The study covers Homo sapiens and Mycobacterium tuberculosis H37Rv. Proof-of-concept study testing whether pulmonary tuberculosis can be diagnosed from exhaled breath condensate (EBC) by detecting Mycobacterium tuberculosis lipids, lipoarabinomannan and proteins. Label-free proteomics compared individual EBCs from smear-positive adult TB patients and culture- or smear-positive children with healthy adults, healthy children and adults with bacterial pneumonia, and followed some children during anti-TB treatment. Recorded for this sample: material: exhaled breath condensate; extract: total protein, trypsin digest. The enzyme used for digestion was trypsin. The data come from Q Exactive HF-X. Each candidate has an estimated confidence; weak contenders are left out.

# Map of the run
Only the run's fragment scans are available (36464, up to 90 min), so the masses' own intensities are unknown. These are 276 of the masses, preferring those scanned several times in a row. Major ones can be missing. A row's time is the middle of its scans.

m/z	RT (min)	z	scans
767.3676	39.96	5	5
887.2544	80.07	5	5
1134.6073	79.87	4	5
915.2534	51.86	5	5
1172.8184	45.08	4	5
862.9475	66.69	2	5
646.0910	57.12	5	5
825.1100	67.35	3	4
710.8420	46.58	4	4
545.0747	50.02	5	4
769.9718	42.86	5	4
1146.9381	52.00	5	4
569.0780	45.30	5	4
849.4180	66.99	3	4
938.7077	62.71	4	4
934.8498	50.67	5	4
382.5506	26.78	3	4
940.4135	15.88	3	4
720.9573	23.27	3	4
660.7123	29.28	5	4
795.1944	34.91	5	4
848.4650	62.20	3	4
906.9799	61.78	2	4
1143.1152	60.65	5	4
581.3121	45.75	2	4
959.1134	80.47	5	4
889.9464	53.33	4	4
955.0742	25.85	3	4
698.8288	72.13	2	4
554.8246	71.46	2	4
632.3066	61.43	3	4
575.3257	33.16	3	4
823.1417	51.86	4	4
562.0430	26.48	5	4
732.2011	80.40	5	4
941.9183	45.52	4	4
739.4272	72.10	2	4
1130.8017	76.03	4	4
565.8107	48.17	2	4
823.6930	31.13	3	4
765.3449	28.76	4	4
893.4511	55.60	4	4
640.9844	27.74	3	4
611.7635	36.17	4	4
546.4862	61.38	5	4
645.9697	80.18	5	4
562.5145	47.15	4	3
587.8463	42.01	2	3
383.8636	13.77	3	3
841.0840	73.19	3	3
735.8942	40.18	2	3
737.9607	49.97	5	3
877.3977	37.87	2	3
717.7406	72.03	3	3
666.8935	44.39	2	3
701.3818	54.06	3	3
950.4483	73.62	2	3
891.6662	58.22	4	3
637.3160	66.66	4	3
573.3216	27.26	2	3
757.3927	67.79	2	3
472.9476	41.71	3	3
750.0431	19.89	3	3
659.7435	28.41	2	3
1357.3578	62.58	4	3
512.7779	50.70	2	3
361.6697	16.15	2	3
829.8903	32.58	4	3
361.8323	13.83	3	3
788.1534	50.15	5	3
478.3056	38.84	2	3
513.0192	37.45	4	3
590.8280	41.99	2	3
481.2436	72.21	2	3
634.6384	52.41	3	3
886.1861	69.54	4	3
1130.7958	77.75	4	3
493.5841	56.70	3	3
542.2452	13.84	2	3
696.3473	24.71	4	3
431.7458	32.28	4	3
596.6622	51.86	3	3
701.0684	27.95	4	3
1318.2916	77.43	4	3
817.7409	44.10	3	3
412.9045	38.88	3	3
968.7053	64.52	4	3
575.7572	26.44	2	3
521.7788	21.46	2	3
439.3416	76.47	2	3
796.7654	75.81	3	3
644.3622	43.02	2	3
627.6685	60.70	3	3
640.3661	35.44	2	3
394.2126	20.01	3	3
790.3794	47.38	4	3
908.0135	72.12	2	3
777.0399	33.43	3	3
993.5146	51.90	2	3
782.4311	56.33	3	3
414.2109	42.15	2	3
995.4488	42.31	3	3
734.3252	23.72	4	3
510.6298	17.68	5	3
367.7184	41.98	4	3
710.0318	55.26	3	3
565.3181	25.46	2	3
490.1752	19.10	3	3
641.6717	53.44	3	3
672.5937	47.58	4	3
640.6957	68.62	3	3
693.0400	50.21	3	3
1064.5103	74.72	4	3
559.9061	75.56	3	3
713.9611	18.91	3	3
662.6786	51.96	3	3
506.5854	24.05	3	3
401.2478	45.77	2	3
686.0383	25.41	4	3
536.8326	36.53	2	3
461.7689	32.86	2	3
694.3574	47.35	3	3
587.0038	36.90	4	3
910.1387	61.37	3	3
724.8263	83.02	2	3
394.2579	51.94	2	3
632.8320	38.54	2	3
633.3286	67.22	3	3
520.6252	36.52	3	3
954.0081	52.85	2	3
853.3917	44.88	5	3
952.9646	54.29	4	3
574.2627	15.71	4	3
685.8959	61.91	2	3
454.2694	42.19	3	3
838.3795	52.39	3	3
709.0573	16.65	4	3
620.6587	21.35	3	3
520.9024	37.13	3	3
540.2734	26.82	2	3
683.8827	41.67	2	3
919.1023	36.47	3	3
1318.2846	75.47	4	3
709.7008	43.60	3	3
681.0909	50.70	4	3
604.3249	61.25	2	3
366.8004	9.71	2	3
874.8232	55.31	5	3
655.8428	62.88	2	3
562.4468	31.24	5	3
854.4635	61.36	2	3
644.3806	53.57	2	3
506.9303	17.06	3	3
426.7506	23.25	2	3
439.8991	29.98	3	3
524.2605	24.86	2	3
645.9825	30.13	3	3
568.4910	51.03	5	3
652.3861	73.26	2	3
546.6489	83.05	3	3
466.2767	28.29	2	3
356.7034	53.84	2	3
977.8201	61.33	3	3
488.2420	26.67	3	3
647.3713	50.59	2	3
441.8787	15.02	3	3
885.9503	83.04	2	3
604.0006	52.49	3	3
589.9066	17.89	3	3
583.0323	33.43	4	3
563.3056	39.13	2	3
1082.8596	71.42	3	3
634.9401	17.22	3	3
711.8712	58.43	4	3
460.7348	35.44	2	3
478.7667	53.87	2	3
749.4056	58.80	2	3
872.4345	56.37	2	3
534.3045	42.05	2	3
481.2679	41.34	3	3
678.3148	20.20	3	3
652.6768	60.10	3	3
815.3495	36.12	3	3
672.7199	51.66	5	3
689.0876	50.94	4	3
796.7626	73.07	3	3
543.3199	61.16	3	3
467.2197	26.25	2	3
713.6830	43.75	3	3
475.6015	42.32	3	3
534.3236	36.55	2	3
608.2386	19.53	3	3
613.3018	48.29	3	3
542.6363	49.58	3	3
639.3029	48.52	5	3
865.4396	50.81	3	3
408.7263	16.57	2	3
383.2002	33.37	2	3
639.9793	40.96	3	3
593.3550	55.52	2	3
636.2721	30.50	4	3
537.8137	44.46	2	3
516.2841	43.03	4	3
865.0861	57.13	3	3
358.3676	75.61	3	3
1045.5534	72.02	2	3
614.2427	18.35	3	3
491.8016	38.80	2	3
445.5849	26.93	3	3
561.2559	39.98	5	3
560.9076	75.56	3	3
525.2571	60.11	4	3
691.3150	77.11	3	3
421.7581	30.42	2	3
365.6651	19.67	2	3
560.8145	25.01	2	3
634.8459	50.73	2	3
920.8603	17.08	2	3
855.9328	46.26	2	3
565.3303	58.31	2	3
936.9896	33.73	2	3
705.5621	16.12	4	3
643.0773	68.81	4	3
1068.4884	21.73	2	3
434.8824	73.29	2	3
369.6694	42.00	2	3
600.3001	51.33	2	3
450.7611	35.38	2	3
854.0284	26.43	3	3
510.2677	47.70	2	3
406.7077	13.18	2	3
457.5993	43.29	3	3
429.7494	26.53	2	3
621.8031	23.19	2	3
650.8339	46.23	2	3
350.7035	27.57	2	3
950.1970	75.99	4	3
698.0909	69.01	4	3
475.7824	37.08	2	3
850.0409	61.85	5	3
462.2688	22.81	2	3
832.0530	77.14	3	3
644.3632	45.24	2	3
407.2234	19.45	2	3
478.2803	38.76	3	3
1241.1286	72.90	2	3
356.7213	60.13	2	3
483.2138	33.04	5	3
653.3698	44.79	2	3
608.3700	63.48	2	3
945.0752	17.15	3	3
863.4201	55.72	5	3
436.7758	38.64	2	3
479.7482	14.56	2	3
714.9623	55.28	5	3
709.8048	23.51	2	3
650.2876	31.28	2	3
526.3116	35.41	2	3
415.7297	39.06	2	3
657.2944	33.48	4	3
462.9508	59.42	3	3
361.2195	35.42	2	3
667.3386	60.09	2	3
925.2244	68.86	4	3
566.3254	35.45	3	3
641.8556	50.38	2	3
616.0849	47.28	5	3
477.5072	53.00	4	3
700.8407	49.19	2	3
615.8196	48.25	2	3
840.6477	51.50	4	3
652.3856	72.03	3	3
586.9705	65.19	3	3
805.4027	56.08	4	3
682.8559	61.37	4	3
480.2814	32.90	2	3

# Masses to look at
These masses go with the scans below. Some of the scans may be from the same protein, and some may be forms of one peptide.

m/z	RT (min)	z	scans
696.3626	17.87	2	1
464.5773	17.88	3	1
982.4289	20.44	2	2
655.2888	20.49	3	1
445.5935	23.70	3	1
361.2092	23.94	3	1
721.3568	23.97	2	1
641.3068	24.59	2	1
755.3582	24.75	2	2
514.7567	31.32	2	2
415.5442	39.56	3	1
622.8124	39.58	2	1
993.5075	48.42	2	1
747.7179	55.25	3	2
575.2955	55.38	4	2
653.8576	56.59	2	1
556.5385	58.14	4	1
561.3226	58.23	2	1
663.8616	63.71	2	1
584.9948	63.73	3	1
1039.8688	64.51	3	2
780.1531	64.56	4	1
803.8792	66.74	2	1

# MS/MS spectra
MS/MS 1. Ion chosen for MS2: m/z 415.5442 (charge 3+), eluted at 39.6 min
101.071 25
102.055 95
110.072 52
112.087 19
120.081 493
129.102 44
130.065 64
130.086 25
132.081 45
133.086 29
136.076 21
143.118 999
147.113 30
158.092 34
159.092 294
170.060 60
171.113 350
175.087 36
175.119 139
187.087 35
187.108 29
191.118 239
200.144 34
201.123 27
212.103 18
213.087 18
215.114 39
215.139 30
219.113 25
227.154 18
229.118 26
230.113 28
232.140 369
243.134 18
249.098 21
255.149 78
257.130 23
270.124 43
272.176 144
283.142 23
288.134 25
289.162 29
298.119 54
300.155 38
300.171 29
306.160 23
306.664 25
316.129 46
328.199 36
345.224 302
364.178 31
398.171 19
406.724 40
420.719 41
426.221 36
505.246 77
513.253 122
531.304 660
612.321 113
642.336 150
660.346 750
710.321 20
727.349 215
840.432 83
Ions assigned:
110.072  imm. H
112.087  imm. R-NH3
120.081  imm. F
158.092  y1-NH3
159.092  imm. W
175.119  y1
191.118  a2
219.113  b2
257.130  y4++
289.162  y2
306.664  y5++
364.178  y6++
420.719  y7++
426.221  y3
505.246  y8-NH3++
513.253  y4
612.321  y5
710.321  y6-NH3
727.349  y6
840.432  y7
Leading candidate: AFWLDVSHNR
Confidence in the match: 99%
Source protein: Insulin-like growth factor-binding protein complex acid labile subunit (IGFALS, P35858)

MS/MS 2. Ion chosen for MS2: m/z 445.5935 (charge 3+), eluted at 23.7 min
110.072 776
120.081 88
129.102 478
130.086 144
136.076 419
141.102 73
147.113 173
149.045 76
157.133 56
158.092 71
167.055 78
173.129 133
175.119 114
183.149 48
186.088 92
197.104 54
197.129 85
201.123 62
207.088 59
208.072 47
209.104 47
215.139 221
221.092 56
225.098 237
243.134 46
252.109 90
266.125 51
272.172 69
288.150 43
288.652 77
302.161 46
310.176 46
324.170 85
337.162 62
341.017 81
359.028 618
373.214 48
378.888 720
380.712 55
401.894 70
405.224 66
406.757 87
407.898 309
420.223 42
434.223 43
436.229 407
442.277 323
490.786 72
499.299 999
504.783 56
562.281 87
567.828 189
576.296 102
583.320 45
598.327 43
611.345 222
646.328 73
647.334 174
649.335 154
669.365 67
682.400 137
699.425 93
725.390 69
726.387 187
Ions assigned:
110.072  imm. H
158.092  y1-NH3
173.129  a2
175.119  y1
201.123  b2
272.172  y2
378.888  y10+++
406.757  y7++
407.898  y11+++
436.229  HNAI internal
442.277  y8++
490.786  y9-NH3++
499.299  y9++
567.828  y10++
611.345  y11++
682.400  y6-NH3
699.425  y6
Leading candidate: LSHNAIASLRPR
Confidence in the match: 99%
Source protein: Insulin-like growth factor-binding protein complex acid labile subunit (IGFALS, P35858)

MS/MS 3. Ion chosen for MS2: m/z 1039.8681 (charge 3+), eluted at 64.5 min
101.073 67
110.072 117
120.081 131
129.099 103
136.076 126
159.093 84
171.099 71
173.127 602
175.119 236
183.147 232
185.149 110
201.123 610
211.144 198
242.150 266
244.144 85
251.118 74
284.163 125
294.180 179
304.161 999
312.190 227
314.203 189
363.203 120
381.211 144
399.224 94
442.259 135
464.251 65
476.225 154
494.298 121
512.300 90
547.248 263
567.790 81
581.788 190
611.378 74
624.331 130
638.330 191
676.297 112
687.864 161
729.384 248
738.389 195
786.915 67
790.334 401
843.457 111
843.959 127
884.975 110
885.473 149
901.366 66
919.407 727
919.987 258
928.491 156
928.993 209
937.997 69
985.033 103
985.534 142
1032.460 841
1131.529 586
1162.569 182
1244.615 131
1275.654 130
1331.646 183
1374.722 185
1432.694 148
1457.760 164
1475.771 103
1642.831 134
Ions assigned:
110.072  imm. H
173.127  a2
175.119  y1
201.123  b2
211.144  PL internal
242.150  LQ internal
294.180  TPL-H2O internal
304.161  y2
312.190  TPL internal
399.224  PLTS internal
547.248  y5
581.788  b10++
611.378  PLTSLV internal
638.330  b11++
676.297  y6
687.864  b12++
729.384  b13-H2O++
738.389  b13++
786.915  b14++
790.334  y7
843.457  b15++
843.959  b15++ isotope
884.975  b16-H2O++
885.473  b16-NH3++
901.366  y8-H2O
928.491  b17-H2O++
928.993  b17-H2O++ isotope
985.033  b18-H2O++
985.534  b18-NH3++
1032.460  y9
1131.529  y10
1162.569  b10
1244.615  y11
1275.654  b11
1331.646  y12
1374.722  b12
1432.694  y13
1457.760  b13-H2O
1475.771  b13
1642.831  y15
Leading candidate: SILQMSLDHHIVTPLTSLVIENEAGDER
Confidence in the match: 99%
Source protein: Inter-alpha-trypsin inhibitor heavy chain H2 (ITIH2, P19823)

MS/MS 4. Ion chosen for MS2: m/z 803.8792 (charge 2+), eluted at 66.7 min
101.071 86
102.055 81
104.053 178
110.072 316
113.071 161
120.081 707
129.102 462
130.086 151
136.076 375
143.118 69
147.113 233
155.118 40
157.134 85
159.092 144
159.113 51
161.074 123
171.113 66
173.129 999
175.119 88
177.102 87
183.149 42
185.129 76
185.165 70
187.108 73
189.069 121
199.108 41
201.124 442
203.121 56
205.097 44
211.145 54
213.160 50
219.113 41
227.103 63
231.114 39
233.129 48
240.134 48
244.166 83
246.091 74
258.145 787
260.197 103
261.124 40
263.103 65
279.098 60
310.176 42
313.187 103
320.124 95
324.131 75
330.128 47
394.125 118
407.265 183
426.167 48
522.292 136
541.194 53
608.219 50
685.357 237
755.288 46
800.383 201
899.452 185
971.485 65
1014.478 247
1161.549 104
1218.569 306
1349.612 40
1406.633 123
Ions assigned:
104.053  imm. M
120.081  imm. F
129.102  y1-H2O
130.086  y1-NH3
136.076  imm. Y
143.118  LG-CO internal
147.113  y1
161.074  GM-CO internal
171.113  LG internal
173.129  a2
177.102  GF-CO internal
189.069  GM internal
201.124  b2
205.097  GF internal
240.134  b3-H2O
246.091  GMG internal
258.145  b3
260.197  y2
263.103  FD internal
279.098  DY internal
320.124  GFD internal
330.128  DVD internal
394.125  DYD internal
407.265  y3
426.167  YDF internal
522.292  y4
541.194  DYDF internal
685.357  y5
800.383  y6
899.452  y7
1014.478  y8
1161.549  y9
1218.569  y10
1349.612  y11
1406.633  y12
Leading candidate: SLGMGFDVDYDFLK
Confidence in the match: 99%
Source protein: Inter-alpha-trypsin inhibitor heavy chain H2 (ITIH2, P19823)

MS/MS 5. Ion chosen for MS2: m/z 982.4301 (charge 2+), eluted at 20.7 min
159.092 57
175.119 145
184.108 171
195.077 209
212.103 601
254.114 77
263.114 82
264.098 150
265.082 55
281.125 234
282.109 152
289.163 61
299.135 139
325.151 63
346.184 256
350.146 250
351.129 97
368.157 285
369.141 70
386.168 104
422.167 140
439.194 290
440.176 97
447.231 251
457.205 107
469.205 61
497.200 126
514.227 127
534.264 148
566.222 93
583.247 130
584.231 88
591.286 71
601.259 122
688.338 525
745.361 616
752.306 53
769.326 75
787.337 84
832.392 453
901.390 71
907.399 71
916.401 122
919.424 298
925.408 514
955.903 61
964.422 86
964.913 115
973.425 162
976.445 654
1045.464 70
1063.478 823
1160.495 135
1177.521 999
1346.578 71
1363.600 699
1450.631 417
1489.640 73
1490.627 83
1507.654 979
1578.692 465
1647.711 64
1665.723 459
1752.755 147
Ions assigned:
159.092  imm. W
175.119  y1
184.108  a2
195.077  b2-NH3
212.103  b2
281.125  b3-H2O
282.109  b3-NH3
289.163  y2
299.135  b3
346.184  y3
368.157  b4-H2O
369.141  b4-NH3
386.168  b4
439.194  b5-H2O
440.176  b5-NH3
447.231  y4
457.205  b5
497.200  b6-NH3
514.227  b6
534.264  y5
583.247  b7-H2O
584.231  b7-NH3
591.286  y6
601.259  b7
688.338  y7
745.361  y8
769.326  b8-H2O
787.337  b8
832.392  y9
916.401  y20-H2O++
919.424  y10
925.408  y20++
973.425  precursor-H2O++
976.445  y11
1045.464  y12-H2O
1063.478  y12
1160.495  y13-NH3
1177.521  y13
1346.578  y14-NH3
1363.600  y14
1450.631  y15
1489.640  y16-H2O
1490.627  y16-NH3
1507.654  y16
1578.692  y17
1647.711  y18-H2O
1665.723  y18
1752.755  y19
Leading candidate: NPSSAGSWNSGSSGPGSTGNR
Confidence in the match: 99%
Source protein: Fibrinogen alpha chain (FGA, P02671)

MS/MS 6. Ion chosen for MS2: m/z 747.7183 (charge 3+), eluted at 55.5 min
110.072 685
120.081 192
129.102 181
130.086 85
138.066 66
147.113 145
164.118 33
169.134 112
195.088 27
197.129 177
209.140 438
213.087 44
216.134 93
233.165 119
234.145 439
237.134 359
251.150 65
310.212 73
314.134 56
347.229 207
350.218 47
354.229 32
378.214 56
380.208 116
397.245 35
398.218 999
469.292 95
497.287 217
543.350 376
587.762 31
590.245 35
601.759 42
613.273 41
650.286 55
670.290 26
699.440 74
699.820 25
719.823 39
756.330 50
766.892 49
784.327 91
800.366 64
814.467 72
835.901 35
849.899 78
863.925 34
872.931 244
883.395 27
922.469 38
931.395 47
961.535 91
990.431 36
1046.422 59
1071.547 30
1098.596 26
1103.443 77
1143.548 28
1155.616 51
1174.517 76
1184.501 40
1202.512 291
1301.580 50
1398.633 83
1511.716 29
Ions assigned:
110.072  imm. H
120.081  imm. F
129.102  y1-H2O
130.086  y1-NH3
147.113  y1
169.134  VP-CO internal
195.088  GH internal
197.129  VP internal
209.140  HV-CO internal
213.087  PD internal
216.134  y2-H2O
233.165  a2
234.145  y2
237.134  HV internal
251.150  LH internal
310.212  PVI internal
314.134  PDT internal
347.229  y3
350.218  LHV internal
380.208  b3-H2O
397.245  PVIS internal
398.218  b3
469.292  a4
497.287  b4
543.350  y5
590.245  PDTFE internal
699.440  y7
766.892  y14++
800.366  b14++
814.467  y8
849.899  b15++
863.925  y16-H2O++
872.931  y16++
922.469  y17++
961.535  y9
1098.596  y10
1143.548  b10
1155.616  y11
Leading candidate: FLHVPDTFEGHFDGVPVISK
Confidence in the match: 99%
Source protein: Inter-alpha-trypsin inhibitor heavy chain H2 (ITIH2, P19823)

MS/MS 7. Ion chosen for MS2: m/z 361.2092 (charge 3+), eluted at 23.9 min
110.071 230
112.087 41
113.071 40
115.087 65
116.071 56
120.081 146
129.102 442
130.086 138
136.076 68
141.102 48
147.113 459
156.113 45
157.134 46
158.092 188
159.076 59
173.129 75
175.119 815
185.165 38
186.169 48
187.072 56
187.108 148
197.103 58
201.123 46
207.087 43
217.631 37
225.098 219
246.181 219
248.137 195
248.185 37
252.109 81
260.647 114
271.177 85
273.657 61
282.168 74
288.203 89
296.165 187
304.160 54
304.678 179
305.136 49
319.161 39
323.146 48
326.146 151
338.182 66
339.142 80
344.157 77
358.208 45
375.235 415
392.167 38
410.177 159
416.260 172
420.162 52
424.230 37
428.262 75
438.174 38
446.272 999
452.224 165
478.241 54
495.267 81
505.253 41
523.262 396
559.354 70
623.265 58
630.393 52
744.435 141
Compared with scan 2, this peptide measures about 253.15 Da lighter. Shared peaks include that scan's b2 and y1. Moved by the same mass: that scan's y6 to 446.272 (y4 here).
Ions assigned:
110.071  imm. H
112.087  imm. R-NH3
158.092  y1-NH3
159.076  AS internal
173.129  a2
175.119  y1
197.103  SH-CO internal
201.123  b2
207.087  SH-H2O internal
225.098  SH internal
252.109  HN internal
271.177  y2-NH3
288.203  y2
323.146  HNA internal
338.182  b3
339.142  SHN internal
358.208  y3-NH3
375.235  y3
410.177  SHNA internal
424.230  a4
428.262  y4-H2O
446.272  y4
452.224  b4
495.267  a5
505.253  b5-H2O
523.262  b5
559.354  y5
630.393  y6
744.435  y7
Leading candidate: LSHNAIASLR
Confidence in the match: 99%
Source protein: Insulin-like growth factor-binding protein complex acid labile subunit (IGFALS, P35858)

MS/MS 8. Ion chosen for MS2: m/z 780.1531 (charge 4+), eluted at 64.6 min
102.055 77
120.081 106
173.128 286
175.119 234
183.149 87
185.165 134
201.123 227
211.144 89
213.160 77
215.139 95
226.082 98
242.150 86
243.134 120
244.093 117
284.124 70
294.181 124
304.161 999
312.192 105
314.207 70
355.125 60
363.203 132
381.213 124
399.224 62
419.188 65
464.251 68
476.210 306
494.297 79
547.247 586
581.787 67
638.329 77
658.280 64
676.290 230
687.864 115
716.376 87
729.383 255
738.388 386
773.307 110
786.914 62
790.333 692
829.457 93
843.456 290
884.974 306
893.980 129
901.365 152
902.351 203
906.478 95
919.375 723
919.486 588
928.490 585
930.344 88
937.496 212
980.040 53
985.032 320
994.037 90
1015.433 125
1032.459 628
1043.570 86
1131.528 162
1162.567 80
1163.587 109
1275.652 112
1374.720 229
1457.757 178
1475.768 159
Same neutral mass as scan 3, at another charge and at about the same time. Shared peaks include that scan's b15++, y1, y2, y5, y6, y7, y9 and y10.
Ions assigned:
102.055  imm. E
173.128  a2
175.119  y1
183.149  PL-CO internal
185.165  IV-CO internal
201.123  b2
211.144  PL internal
213.160  IV internal
215.139  LT internal
226.082  EN-H2O internal
242.150  LQ internal
243.134  IE internal
244.093  EN internal
294.181  TPL-H2O internal
304.161  y2
312.192  TPL internal
314.207  b3
399.224  PLTS internal
419.188  y3
476.210  y4
547.247  y5
581.787  b10++
638.329  b11++
658.280  y6-H2O
676.290  y6
687.864  b12++
729.383  b13-H2O++
738.388  b13++
773.307  y7-NH3
786.914  b14++
790.333  y7
843.456  b15++
884.974  b16-H2O++
893.980  b16++
901.365  y8-H2O
902.351  y8-NH3
919.375  y8
928.490  b17-H2O++
937.496  b17++
985.032  b18-H2O++
994.037  b18++
1015.433  y9-NH3
1032.459  y9
1043.570  b19++
1131.528  y10
1162.567  b10
1275.652  b11
1374.720  b12
1457.757  b13-H2O
1475.768  b13
Leading candidate: SILQMSLDHHIVTPLTSLVIENEAGDER
Confidence in the match: 99%
Source protein: Inter-alpha-trypsin inhibitor heavy chain H2 (ITIH2, P19823)

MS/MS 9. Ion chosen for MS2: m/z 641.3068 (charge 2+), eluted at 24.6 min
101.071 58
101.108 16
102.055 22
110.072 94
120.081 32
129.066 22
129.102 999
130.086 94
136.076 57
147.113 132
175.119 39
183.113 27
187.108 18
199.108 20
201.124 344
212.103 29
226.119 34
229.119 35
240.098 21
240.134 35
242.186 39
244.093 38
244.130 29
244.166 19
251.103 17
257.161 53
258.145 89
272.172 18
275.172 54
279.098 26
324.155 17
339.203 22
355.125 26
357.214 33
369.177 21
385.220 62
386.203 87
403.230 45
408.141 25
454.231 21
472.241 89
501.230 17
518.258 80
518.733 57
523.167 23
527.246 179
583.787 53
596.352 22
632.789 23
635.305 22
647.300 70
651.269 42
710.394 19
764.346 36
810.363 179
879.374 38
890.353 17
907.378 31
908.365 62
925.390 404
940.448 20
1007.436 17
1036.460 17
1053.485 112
Ions assigned:
101.071  imm. Q
101.108  imm. K
102.055  imm. E
129.102  y1-H2O
130.086  y1-NH3
136.076  imm. Y
147.113  y1
201.124  a2
229.119  b2
242.186  LK internal
244.093  DQ internal
244.130  KD internal
251.103  DY-CO internal
257.161  y2-H2O
258.145  y2-NH3
275.172  y2
279.098  DY internal
324.155  y5++
339.203  b3-H2O
357.214  b3
385.220  y3-H2O
386.203  y3-NH3
403.230  y3
408.141  DYE internal
454.231  b4-H2O
472.241  b4
501.230  y4-NH3
518.258  y4
518.733  y8-NH3++
523.167  DYED internal
527.246  y8++
583.787  y9++
632.789  precursor-NH3++
635.305  b5
647.300  y5
764.346  b6
810.363  y6
879.374  b7
907.378  y7-H2O
908.365  y7-NH3
925.390  y7
1007.436  b8
1036.460  y8-NH3
1053.485  y8
Leading candidate: DLKDYEDQQK
Confidence in the match: 90%
Source protein: Fibrinogen alpha chain (FGA, P02671)

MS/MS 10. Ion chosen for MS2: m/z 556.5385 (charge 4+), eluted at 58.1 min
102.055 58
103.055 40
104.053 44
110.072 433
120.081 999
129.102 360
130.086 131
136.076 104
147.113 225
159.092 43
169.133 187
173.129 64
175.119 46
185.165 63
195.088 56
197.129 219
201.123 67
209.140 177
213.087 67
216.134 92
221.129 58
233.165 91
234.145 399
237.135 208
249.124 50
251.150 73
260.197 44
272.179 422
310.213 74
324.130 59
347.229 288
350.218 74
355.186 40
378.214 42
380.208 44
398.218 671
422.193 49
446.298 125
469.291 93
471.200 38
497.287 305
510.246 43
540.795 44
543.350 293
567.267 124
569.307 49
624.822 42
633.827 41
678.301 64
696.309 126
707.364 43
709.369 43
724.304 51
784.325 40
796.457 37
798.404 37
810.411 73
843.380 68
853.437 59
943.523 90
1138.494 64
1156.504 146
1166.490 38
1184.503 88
Against scan 6, this peptide measures about 18.01 Da lighter. The peaks in common include that scan's b3, b4, y1, y2, y3 and y5. Moved by the same mass: scan 6's y8 to 796.457, y9 to 943.523.
Ions assigned:
102.055  imm. E
110.072  imm. H
120.081  imm. F
129.102  y1-H2O
130.086  y1-NH3
147.113  y1
169.133  VP-CO internal
173.129  IS-CO internal
195.088  GH internal
197.129  VP internal
201.123  IS internal
209.140  HV-CO internal
213.087  PD internal
216.134  y2-H2O
221.129  TF-CO internal
233.165  a2
234.145  y2
237.135  HV internal
249.124  TF internal
251.150  LH internal
272.179  y5++
310.213  PVI internal
324.130  EGH internal
347.229  y3
350.218  LHV internal
355.186  b6++
380.208  b3-H2O
398.218  b3
446.298  y4
469.291  a4
471.200  FEGH internal
497.287  b4
540.795  y10++
543.350  y5
569.307  y11++
624.822  y12-H2O++
633.827  y12++
707.364  y13++
709.369  b6
796.457  y8
810.411  b7
943.523  y9
Leading candidate: FLHVPDTFEGHFD[Dehydrated]GVPVISK
Confidence in the match: 85%
Source protein: Inter-alpha-trypsin inhibitor heavy chain H2 (ITIH2, P19823)

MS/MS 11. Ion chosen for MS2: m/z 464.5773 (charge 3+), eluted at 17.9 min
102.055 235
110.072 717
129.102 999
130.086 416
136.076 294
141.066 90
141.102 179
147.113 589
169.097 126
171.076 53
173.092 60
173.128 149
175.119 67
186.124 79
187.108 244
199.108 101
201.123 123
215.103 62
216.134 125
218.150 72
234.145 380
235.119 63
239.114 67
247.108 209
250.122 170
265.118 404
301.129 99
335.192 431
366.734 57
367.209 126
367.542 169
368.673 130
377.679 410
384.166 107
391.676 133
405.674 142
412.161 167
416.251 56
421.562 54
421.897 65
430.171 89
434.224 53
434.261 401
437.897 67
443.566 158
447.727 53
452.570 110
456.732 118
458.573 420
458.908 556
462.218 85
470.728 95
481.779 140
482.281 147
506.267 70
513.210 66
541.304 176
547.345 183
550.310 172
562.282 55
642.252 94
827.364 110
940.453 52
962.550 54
Ions assigned:
102.055  a1
110.072  imm. H
129.102  y1-H2O
130.086  y1-NH3
136.076  imm. Y
147.113  y1
173.128  VT-CO internal
201.123  VT internal
216.134  y2-H2O
234.145  y2
239.114  HT internal
265.118  a2
301.129  YH internal
335.192  y3
366.734  y6++
367.209  y9+++
367.542  y9+++ isotope
412.161  b3-H2O
416.251  y4-H2O
421.562  y10+++
421.897  y10+++ isotope
430.171  b3
434.261  y4
458.573  precursor-H2O+++
458.908  precursor-H2O+++ isotope
470.728  b7-H2O++
481.779  y8++
482.281  y8++ isotope
513.210  b4-H2O
541.304  y9-H2O++
547.345  y5
550.310  y9++
642.252  b5-H2O
827.364  b6-H2O
940.453  b7-H2O
962.550  y8
Leading candidate: EYHTEK[Carbamidomethyl]LVTSK
Confidence in the match: 90%
Source protein: Fibrinogen alpha chain (FGA, P02671)

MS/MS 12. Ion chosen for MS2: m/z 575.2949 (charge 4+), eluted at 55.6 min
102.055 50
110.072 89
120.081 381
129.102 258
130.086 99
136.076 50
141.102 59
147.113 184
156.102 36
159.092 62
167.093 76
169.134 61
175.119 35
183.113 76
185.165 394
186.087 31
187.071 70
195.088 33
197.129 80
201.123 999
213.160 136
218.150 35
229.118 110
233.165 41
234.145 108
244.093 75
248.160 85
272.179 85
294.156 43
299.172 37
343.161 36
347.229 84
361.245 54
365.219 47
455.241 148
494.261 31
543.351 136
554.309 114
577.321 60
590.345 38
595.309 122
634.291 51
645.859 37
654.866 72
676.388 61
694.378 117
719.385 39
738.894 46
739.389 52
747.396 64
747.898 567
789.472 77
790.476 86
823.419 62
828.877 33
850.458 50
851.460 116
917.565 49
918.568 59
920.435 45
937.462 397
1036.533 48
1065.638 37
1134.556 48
Ions assigned:
102.055  imm. E
110.072  imm. H
120.081  imm. F
129.102  y1-H2O
130.086  y1-NH3
147.113  y1
233.165  a2
234.145  y2
272.179  y5++
347.229  y3
455.241  b3
543.351  y5
554.309  b4
828.877  b14++
Leading candidate: FLH[Carbamidomethyl]VPDTFEGHFDGVPVISK
Confidence in the match: 40%
Source protein: Inter-alpha-trypsin inhibitor heavy chain H2 (ITIH2, P19823), if the peptide is right

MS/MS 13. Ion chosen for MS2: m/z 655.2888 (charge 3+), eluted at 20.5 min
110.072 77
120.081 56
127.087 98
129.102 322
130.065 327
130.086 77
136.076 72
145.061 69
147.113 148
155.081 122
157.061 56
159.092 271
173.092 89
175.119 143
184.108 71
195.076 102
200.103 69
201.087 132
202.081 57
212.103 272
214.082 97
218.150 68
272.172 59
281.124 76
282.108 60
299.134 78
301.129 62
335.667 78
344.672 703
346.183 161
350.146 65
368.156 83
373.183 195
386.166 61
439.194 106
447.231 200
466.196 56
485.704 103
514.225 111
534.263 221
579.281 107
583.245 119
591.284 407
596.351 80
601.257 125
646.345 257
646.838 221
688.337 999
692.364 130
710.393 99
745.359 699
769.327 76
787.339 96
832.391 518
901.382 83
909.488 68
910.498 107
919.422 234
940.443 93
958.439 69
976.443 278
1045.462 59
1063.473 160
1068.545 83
The same neutral mass as scan 5, in a different charge state and at about the same time. The peaks in common include scan 5's y5, y6, y7, y8, y9, y10, y11 and y12.
Ions assigned:
127.087  GP-CO internal
145.061  GS internal
155.081  GP internal
159.092  imm. W
175.119  y1
184.108  a2
195.076  b2-NH3
202.081  NS internal
212.103  b2
281.124  b3-H2O
282.108  b3-NH3
299.134  b3
301.129  WN internal
335.667  y7-H2O++
344.672  y7++
346.183  y3
368.156  b4-H2O
373.183  y8++
386.166  b4
439.194  b5-H2O
447.231  y4
514.225  b6
534.263  y5
583.245  b7-H2O
591.284  y6
601.257  b7
688.337  y7
745.359  y8
769.327  b8-H2O
787.339  b8
832.391  y9
901.382  b9
919.422  y10
958.439  y11-H2O
976.443  y11
1045.462  y12-H2O
1063.473  y12
Leading candidate: NPSSAGSWNSGSSGPGSTGNR
Confidence in the match: 99%
Source protein: Fibrinogen alpha chain (FGA, P02671)

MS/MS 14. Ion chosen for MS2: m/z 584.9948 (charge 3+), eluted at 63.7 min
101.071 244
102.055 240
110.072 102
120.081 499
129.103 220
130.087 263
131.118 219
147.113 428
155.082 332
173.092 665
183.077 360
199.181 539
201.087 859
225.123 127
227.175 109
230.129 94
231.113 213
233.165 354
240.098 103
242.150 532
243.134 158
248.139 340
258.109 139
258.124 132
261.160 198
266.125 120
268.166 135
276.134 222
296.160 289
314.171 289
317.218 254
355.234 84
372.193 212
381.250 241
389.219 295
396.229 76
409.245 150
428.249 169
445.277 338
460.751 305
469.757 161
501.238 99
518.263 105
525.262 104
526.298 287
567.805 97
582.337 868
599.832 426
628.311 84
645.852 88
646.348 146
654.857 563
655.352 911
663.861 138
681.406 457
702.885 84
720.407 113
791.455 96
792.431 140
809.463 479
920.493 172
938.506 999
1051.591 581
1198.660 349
Ions assigned:
101.071  imm. Q
102.055  a1
110.072  imm. H
120.081  imm. F
129.103  y1-H2O
130.087  y1-NH3
147.113  y1
173.092  a2
183.077  b2-H2O
199.181  LI-CO internal
201.087  b2
225.123  LE-H2O internal
227.175  LI internal
233.165  FL-CO internal
240.098  EQ-H2O internal
242.150  IQ internal
243.134  LE internal
248.139  QF-CO internal
258.109  EQ internal
261.160  FL internal
266.125  HQ internal
276.134  QF internal
296.160  b3-H2O
314.171  b3
317.218  y3
355.234  LIQ internal
389.219  IQF internal
409.245  b4-H2O
428.249  y4-NH3
445.277  y4
460.751  y8-H2O++
469.757  y8++
518.263  QFLE internal
526.298  y9++
582.337  y5
599.832  y10++
645.852  b11-H2O++
654.857  b11++
655.352  y11-NH3++
663.861  y11++
681.406  y6
720.407  y12++
792.431  y7-NH3
809.463  y7
920.493  y8-H2O
938.506  y8
1051.591  y9
1198.660  y10
Leading candidate: EALIQFLEQVHQGIK
Confidence in the match: 99%
Source protein: Carboxypeptidase N catalytic chain (CPN1, P15169)

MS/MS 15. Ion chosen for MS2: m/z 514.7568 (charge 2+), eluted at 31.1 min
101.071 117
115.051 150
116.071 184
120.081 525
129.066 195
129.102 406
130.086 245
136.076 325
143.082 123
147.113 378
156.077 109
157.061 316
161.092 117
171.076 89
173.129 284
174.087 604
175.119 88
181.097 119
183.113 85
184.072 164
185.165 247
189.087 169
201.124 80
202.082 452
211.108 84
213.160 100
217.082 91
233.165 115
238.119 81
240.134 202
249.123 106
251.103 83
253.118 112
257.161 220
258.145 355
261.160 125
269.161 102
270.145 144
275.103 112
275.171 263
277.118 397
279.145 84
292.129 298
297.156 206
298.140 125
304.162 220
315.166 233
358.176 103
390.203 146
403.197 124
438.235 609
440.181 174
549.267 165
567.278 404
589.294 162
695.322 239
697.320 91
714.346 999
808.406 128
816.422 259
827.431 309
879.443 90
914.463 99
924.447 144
Ions assigned:
101.071  imm. Q
120.081  imm. F
129.102  y1-H2O
130.086  y1-NH3
136.076  imm. Y
147.113  y1
173.129  SL-CO internal
174.087  a2
183.113  SL-H2O internal
184.072  b2-H2O
201.124  SL internal
202.082  b2
233.165  LF-CO internal
249.123  FE-CO internal
257.161  y2-H2O
258.145  y2-NH3
261.160  LF internal
275.171  y2
277.118  FE internal
292.129  YQ internal
297.156  b3-H2O
298.140  b3-NH3
315.166  b3
390.203  LFE internal
438.235  y3
440.181  FEY internal
549.267  y4-H2O
567.278  y4
697.320  y5-NH3
714.346  y5
827.431  y6
914.463  y7
Leading candidate: NSLFEYQK
Confidence in the match: 99%
Source protein: Fibrinogen alpha chain (FGA, P02671)

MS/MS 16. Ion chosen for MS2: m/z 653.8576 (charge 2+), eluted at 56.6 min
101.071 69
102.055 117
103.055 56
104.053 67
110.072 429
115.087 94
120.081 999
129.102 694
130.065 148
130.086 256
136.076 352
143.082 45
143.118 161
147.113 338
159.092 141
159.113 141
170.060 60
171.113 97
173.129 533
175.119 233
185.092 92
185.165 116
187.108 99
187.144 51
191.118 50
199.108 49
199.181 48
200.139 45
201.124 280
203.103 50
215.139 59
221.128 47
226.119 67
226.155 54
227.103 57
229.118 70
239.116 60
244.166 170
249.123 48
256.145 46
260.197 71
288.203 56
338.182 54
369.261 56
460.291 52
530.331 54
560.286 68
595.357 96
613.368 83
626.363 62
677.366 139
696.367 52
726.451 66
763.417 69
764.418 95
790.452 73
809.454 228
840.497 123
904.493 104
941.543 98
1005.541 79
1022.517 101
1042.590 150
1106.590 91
Ions assigned:
102.055  imm. E
104.053  imm. M
173.129  a2
175.119  y1
201.124  b2
288.203  y2
530.331  y4
613.368  y5-CH4SO
677.366  y5
726.451  y6-CH4SO
790.452  y6
840.497  y7-CH4SO
904.493  y7
941.543  y8-CH4SO
1005.541  y8
1042.590  y9-CH4SO
1106.590  y9
Leading candidate: SLTTNIM[Oxidation]EILR
Confidence in the match: 99%
Source protein: Fibrinogen alpha chain (FGA, P02671)

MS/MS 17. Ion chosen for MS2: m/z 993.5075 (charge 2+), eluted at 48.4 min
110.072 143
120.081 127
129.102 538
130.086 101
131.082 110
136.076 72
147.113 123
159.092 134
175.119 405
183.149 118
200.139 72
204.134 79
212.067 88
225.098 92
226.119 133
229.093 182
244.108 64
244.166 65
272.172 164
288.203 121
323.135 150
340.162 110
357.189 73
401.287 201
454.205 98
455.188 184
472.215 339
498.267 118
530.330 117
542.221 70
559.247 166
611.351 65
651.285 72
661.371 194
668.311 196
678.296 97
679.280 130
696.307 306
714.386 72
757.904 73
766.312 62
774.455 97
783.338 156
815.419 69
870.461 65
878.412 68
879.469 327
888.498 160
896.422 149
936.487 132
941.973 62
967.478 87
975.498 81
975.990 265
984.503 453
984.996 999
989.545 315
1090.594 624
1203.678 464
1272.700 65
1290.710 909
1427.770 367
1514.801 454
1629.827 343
Compared with scan 16, this peptide measures about 679.30 Da heavier. Recurring here: scan 16's y1, y2 and y4.
Ions assigned:
110.072  imm. H
175.119  y1
212.067  b2-NH3
225.098  SH internal
229.093  b2
288.203  y2
340.162  b3-NH3
357.189  b3
401.287  y3
454.205  b4-H2O
455.188  b4-NH3
472.215  b4
530.330  y4
542.221  b5-NH3
559.247  b5
661.371  y5
668.311  a6
678.296  b6-H2O
679.280  b6-NH3
696.307  b6
714.386  y12++
757.904  y13++
766.312  b7-NH3
774.455  y6
783.338  b7
815.419  y14++
870.461  y15-H2O++
878.412  b8-H2O
879.469  y15++
888.498  y7
896.422  b8
936.487  y16++
984.503  precursor-H2O++
984.996  precursor-NH3++
989.545  y8
1090.594  y9
1203.678  y10
1272.700  y11-H2O
1290.710  y11
1427.770  y12
1514.801  y13
1629.827  y14
Leading candidate: NNKDSHSLTTNIMEILR
Confidence in the match: 99%
Source protein: Fibrinogen alpha chain (FGA, P02671)

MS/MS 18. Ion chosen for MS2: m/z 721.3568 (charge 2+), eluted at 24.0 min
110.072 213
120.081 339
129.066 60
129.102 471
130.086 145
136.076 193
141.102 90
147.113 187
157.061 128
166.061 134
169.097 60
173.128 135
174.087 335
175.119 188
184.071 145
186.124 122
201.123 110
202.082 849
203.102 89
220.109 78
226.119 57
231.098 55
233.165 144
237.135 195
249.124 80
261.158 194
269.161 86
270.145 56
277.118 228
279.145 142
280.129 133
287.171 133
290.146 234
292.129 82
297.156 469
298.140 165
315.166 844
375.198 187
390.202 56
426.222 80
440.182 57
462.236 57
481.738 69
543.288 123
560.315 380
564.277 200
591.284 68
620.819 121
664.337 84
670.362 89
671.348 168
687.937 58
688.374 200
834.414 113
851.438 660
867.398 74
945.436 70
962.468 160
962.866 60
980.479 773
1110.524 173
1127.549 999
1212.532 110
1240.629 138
Compared with scan 15, this peptide measures about 413.20 Da heavier. Recurring here: that scan's b2, b3 and y1. Moved by the same mass: that scan's y2 to 688.374 (y5 here), y3 to 851.438 (y6 here), y4 to 980.479 (y7 here), y5 to 1127.549 (y8 here), y6 to 1240.629 (y9 here).
Ions assigned:
120.081  imm. F
129.102  y1-H2O
130.086  y1-NH3
136.076  imm. Y
147.113  y1
173.128  SL-CO internal
174.087  a2
184.071  b2-H2O
201.123  SL internal
202.082  b2
249.124  FE-CO internal
261.158  y2
277.118  FE internal
287.171  a3
292.129  YQ internal
297.156  b3-H2O
298.140  b3-NH3
315.166  b3
375.198  y3
390.202  LFE internal
426.222  y6++
440.182  FEY internal
462.236  b4
481.738  y7-H2O++
543.288  y4-NH3
560.315  y4
564.277  y8++
591.284  YQK[Carbamidomethyl]N internal
620.819  y9++
664.337  y10++
671.348  y5-NH3
688.374  y5
834.414  y6-NH3
851.438  y6
962.468  y7-H2O
980.479  y7
1110.524  y8-NH3
1127.549  y8
1240.629  y9
Leading candidate: NSLFEYQK[Carbamidomethyl]NNK
Confidence in the match: 90%
Source protein: Fibrinogen alpha chain (FGA, P02671)

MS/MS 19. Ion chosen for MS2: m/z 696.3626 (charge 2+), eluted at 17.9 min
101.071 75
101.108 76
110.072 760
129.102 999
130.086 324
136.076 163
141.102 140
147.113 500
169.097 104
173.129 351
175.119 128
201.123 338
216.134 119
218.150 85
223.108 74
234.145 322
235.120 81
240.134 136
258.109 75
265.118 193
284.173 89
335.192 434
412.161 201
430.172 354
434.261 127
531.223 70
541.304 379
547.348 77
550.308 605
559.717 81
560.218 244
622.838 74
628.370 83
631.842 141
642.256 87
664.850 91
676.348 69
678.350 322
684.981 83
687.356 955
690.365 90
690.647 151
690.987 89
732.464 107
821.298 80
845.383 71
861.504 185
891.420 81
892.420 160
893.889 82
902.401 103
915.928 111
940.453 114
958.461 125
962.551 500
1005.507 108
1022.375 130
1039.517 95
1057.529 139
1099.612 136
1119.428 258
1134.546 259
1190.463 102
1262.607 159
Same neutral mass as scan 11, at another charge and at about the same time. The peaks in common include scan 11's b3, y1, y2, y3, y4, y5, y8 and y9++.
Ions assigned:
101.108  imm. K
110.072  imm. H
129.102  y1-H2O
130.086  y1-NH3
136.076  imm. Y
147.113  y1
173.129  VT-CO internal
201.123  VT internal
216.134  y2-H2O
234.145  y2
265.118  a2
335.192  y3
412.161  b3-H2O
430.172  b3
434.261  y4
531.223  b4
541.304  y9-H2O++
547.348  y5
550.308  y9++
622.838  y10-H2O++
631.842  y10++
642.256  b5-H2O
687.356  precursor-H2O++
732.464  y6
845.383  b6
861.504  y7
940.453  b7-H2O
958.461  b7
962.551  y8
1039.517  b8-H2O
1057.529  b8
1099.612  y9
Leading candidate: EYHTEK[Carbamidomethyl]LVTSK
Confidence in the match: 90%
Source protein: Fibrinogen alpha chain (FGA, P02671)

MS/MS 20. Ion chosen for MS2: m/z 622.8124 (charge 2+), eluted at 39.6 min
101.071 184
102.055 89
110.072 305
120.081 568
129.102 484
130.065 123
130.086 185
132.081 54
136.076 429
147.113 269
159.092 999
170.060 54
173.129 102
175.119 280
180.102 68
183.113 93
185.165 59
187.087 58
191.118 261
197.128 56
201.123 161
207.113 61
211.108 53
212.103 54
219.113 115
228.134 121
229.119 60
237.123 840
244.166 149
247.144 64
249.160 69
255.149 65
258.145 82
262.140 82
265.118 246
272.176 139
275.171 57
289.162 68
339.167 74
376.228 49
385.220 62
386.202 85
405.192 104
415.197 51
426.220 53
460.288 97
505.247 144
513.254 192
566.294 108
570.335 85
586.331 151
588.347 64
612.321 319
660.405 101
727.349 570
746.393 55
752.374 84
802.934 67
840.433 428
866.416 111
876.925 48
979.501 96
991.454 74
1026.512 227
Same neutral mass as scan 1, in a different charge state and at about the same time. Recurring here: scan 1's b2, y1, y2, y3, y4, y5, y6 and y7.
Ions assigned:
110.072  imm. H
120.081  imm. F
159.092  imm. W
175.119  y1
191.118  a2
201.123  LD-CO internal
219.113  b2
229.119  LD internal
289.162  y2
405.192  b3
415.197  WLD internal
426.220  y3
505.247  y8-NH3++
513.254  y4
612.321  y5
727.349  y6
840.433  y7
1026.512  y8
Leading candidate: AFWLDVSHNR
Confidence in the match: 99%
Source protein: Insulin-like growth factor-binding protein complex acid labile subunit (IGFALS, P35858)

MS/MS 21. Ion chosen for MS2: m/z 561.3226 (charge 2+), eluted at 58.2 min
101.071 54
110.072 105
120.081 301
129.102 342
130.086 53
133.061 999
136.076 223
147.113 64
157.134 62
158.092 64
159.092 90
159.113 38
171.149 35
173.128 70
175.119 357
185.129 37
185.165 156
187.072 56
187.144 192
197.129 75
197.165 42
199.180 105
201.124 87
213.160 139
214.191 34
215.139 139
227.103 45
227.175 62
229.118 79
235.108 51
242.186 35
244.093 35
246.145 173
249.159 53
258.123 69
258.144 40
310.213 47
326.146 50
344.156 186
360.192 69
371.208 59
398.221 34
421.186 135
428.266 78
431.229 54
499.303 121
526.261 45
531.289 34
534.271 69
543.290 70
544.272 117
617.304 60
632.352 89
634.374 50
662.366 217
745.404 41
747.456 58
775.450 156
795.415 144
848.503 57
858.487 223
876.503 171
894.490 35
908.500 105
Ions assigned:
133.061  y1
136.076  imm. Y
159.092  imm. W
214.191  a2
229.118  y2-NH3
242.186  b2
246.145  y2
371.208  LWA internal
421.186  WAY internal
428.266  b3
499.303  b4
534.271  LWAY internal
634.374  a5
662.366  b5
747.456  a6
775.450  b6
848.503  a7
858.487  b7-H2O
876.503  b7
Leading candidate: KLWAYLTIN
Confidence in the match: 99%
Source protein: Inter-alpha-trypsin inhibitor heavy chain H2 (ITIH2, P19823)

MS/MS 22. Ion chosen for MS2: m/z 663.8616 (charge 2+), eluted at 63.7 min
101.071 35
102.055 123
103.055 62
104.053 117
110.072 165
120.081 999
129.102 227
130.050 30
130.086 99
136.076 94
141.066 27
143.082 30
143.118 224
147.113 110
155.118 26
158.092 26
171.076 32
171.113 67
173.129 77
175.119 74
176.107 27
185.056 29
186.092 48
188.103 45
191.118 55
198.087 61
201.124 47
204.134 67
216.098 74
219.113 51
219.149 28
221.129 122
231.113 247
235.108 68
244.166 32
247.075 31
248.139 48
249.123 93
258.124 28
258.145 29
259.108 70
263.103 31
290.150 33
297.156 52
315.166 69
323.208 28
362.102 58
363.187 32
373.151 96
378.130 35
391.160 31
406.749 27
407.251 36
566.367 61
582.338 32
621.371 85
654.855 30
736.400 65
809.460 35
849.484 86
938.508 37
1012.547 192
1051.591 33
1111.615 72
Against scan 14, this peptide measures about 426.25 Da lighter. Shared peaks include that scan's y1, y5, y7, y8 and y9.
Ions assigned:
101.071  a1
102.055  imm. E
110.072  imm. H
120.081  imm. F
129.102  y1-H2O
130.086  y1-NH3
147.113  y1
248.139  a2
258.124  b2-H2O
259.108  b2-NH3
582.338  y5
654.855  precursor-H2O++
809.460  y7
938.508  y8
1051.591  y9
Leading candidate: QFLEQVHQGIK
Confidence in the match: 80%
Source protein: Carboxypeptidase N catalytic chain (CPN1, P15169), if the peptide is right

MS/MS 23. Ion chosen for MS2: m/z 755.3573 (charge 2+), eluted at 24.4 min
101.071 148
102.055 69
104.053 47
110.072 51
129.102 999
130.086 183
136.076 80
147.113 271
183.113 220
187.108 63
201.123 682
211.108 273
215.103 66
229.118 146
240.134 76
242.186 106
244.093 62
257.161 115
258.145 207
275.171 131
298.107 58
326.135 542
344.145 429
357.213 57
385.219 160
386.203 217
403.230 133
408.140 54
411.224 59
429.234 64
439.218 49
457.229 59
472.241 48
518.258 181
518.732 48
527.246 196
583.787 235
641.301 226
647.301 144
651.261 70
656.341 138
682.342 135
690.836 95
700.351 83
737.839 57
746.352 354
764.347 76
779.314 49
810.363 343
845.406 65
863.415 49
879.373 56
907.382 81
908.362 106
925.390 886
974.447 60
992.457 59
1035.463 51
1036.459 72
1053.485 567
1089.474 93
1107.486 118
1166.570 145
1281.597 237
Against scan 9, this peptide measures about 228.10 Da heavier. Recurring here: scan 9's y3, y4, y5, y6, y7, y8, y8++ and y9++. Moved by the same mass: scan 9's b2 to 457.229 (b4 here), b4 to 700.351 (b6 here), b5 to 863.415 (b7 here), b6 to 992.457 (b8 here), b7 to 1107.486 (b9 here).
Ions assigned:
101.071  imm. Q
102.055  a1
129.102  y1-H2O
130.086  y1-NH3
136.076  imm. Y
147.113  y1
187.108  VD-CO internal
201.123  a2
211.108  b2-H2O
215.103  VD internal
229.118  b2
242.186  LK internal
244.093  DQ internal
257.161  y2-H2O
258.145  y2-NH3
275.171  y2
326.135  b3-H2O
344.145  b3
357.213  DLK internal
385.219  y3-H2O
386.203  y3-NH3
403.230  y3
408.140  DYE internal
429.234  a4
439.218  b4-H2O
457.229  b4
472.241  DLKD internal
518.258  y4
518.732  y8-NH3++
527.246  y8++
583.787  y9++
641.301  y10++
647.301  y5
682.342  b6-H2O
690.836  y11++
700.351  b6
746.352  precursor-H2O++
810.363  y6
845.406  b7-H2O
863.415  b7
907.382  y7-H2O
908.362  y7-NH3
925.390  y7
974.447  b8-H2O
992.457  b8
1036.459  y8-NH3
1053.485  y8
1089.474  b9-H2O
1107.486  b9
1166.570  y9
1281.597  y10
Leading candidate: EVDLKDYEDQQK
Confidence in the match: 99%
Source protein: Fibrinogen alpha chain (FGA, P02671)

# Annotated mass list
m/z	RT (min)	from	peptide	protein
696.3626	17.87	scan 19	EYHTEK[Carbamidomethyl]LVTSK	FGA
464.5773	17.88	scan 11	EYHTEK[Carbamidomethyl]LVTSK	FGA
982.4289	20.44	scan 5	NPSSAGSWNSGSSGPGSTGNR	FGA
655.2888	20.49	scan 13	NPSSAGSWNSGSSGPGSTGNR	FGA
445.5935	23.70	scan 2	LSHNAIASLRPR	IGFALS
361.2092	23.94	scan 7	LSHNAIASLR	IGFALS
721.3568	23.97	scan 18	NSLFEYQK[Carbamidomethyl]NNK	FGA
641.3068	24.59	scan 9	DLKDYEDQQK	FGA
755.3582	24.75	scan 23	EVDLKDYEDQQK	FGA
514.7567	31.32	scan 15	NSLFEYQK	FGA
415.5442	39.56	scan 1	AFWLDVSHNR	IGFALS
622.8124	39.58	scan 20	AFWLDVSHNR	IGFALS
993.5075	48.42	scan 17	NNKDSHSLTTNIMEILR	FGA
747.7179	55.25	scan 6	FLHVPDTFEGHFDGVPVISK	ITIH2
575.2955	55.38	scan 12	FLH[Carbamidomethyl]VPDTFEGHFDGVPVISK (only a guess)	ITIH2, if the peptide is right
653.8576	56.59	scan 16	SLTTNIM[Oxidation]EILR	FGA
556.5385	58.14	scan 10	FLHVPDTFEGHFD[Dehydrated]GVPVISK	ITIH2
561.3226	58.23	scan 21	KLWAYLTIN	ITIH2
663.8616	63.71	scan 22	QFLEQVHQGIK (uncertain)	CPN1, if the peptide is right
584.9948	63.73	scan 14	EALIQFLEQVHQGIK	CPN1
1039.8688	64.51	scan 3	SILQMSLDHHIVTPLTSLVIENEAGDER	ITIH2
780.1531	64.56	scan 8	SILQMSLDHHIVTPLTSLVIENEAGDER	ITIH2
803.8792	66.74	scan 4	SLGMGFDVDYDFLK	ITIH2

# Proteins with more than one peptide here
- Scans 1, 2, 7 and 20: 3 peptides of Insulin-like growth factor-binding protein complex acid labile subunit (IGFALS, P35858). These scans cover residues 297-308 and 484-493 of its 605 residues.
- Scans 3, 4, 6, 8, 10 and 21: 4 peptides of Inter-alpha-trypsin inhibitor heavy chain H2 (ITIH2, P19823). These scans cover residues 223-242, 450-463, 582-590 and 611-638 of its 946 residues. Scan 12 may belong here too.
- Scans 5, 9, 11, 13, 15, 16, 17, 18, 19 and 23: 8 peptides of Fibrinogen alpha chain (FGA, P02671). These scans cover residues 90-114, 191-202, 288-308 and 427-437 of its 866 residues.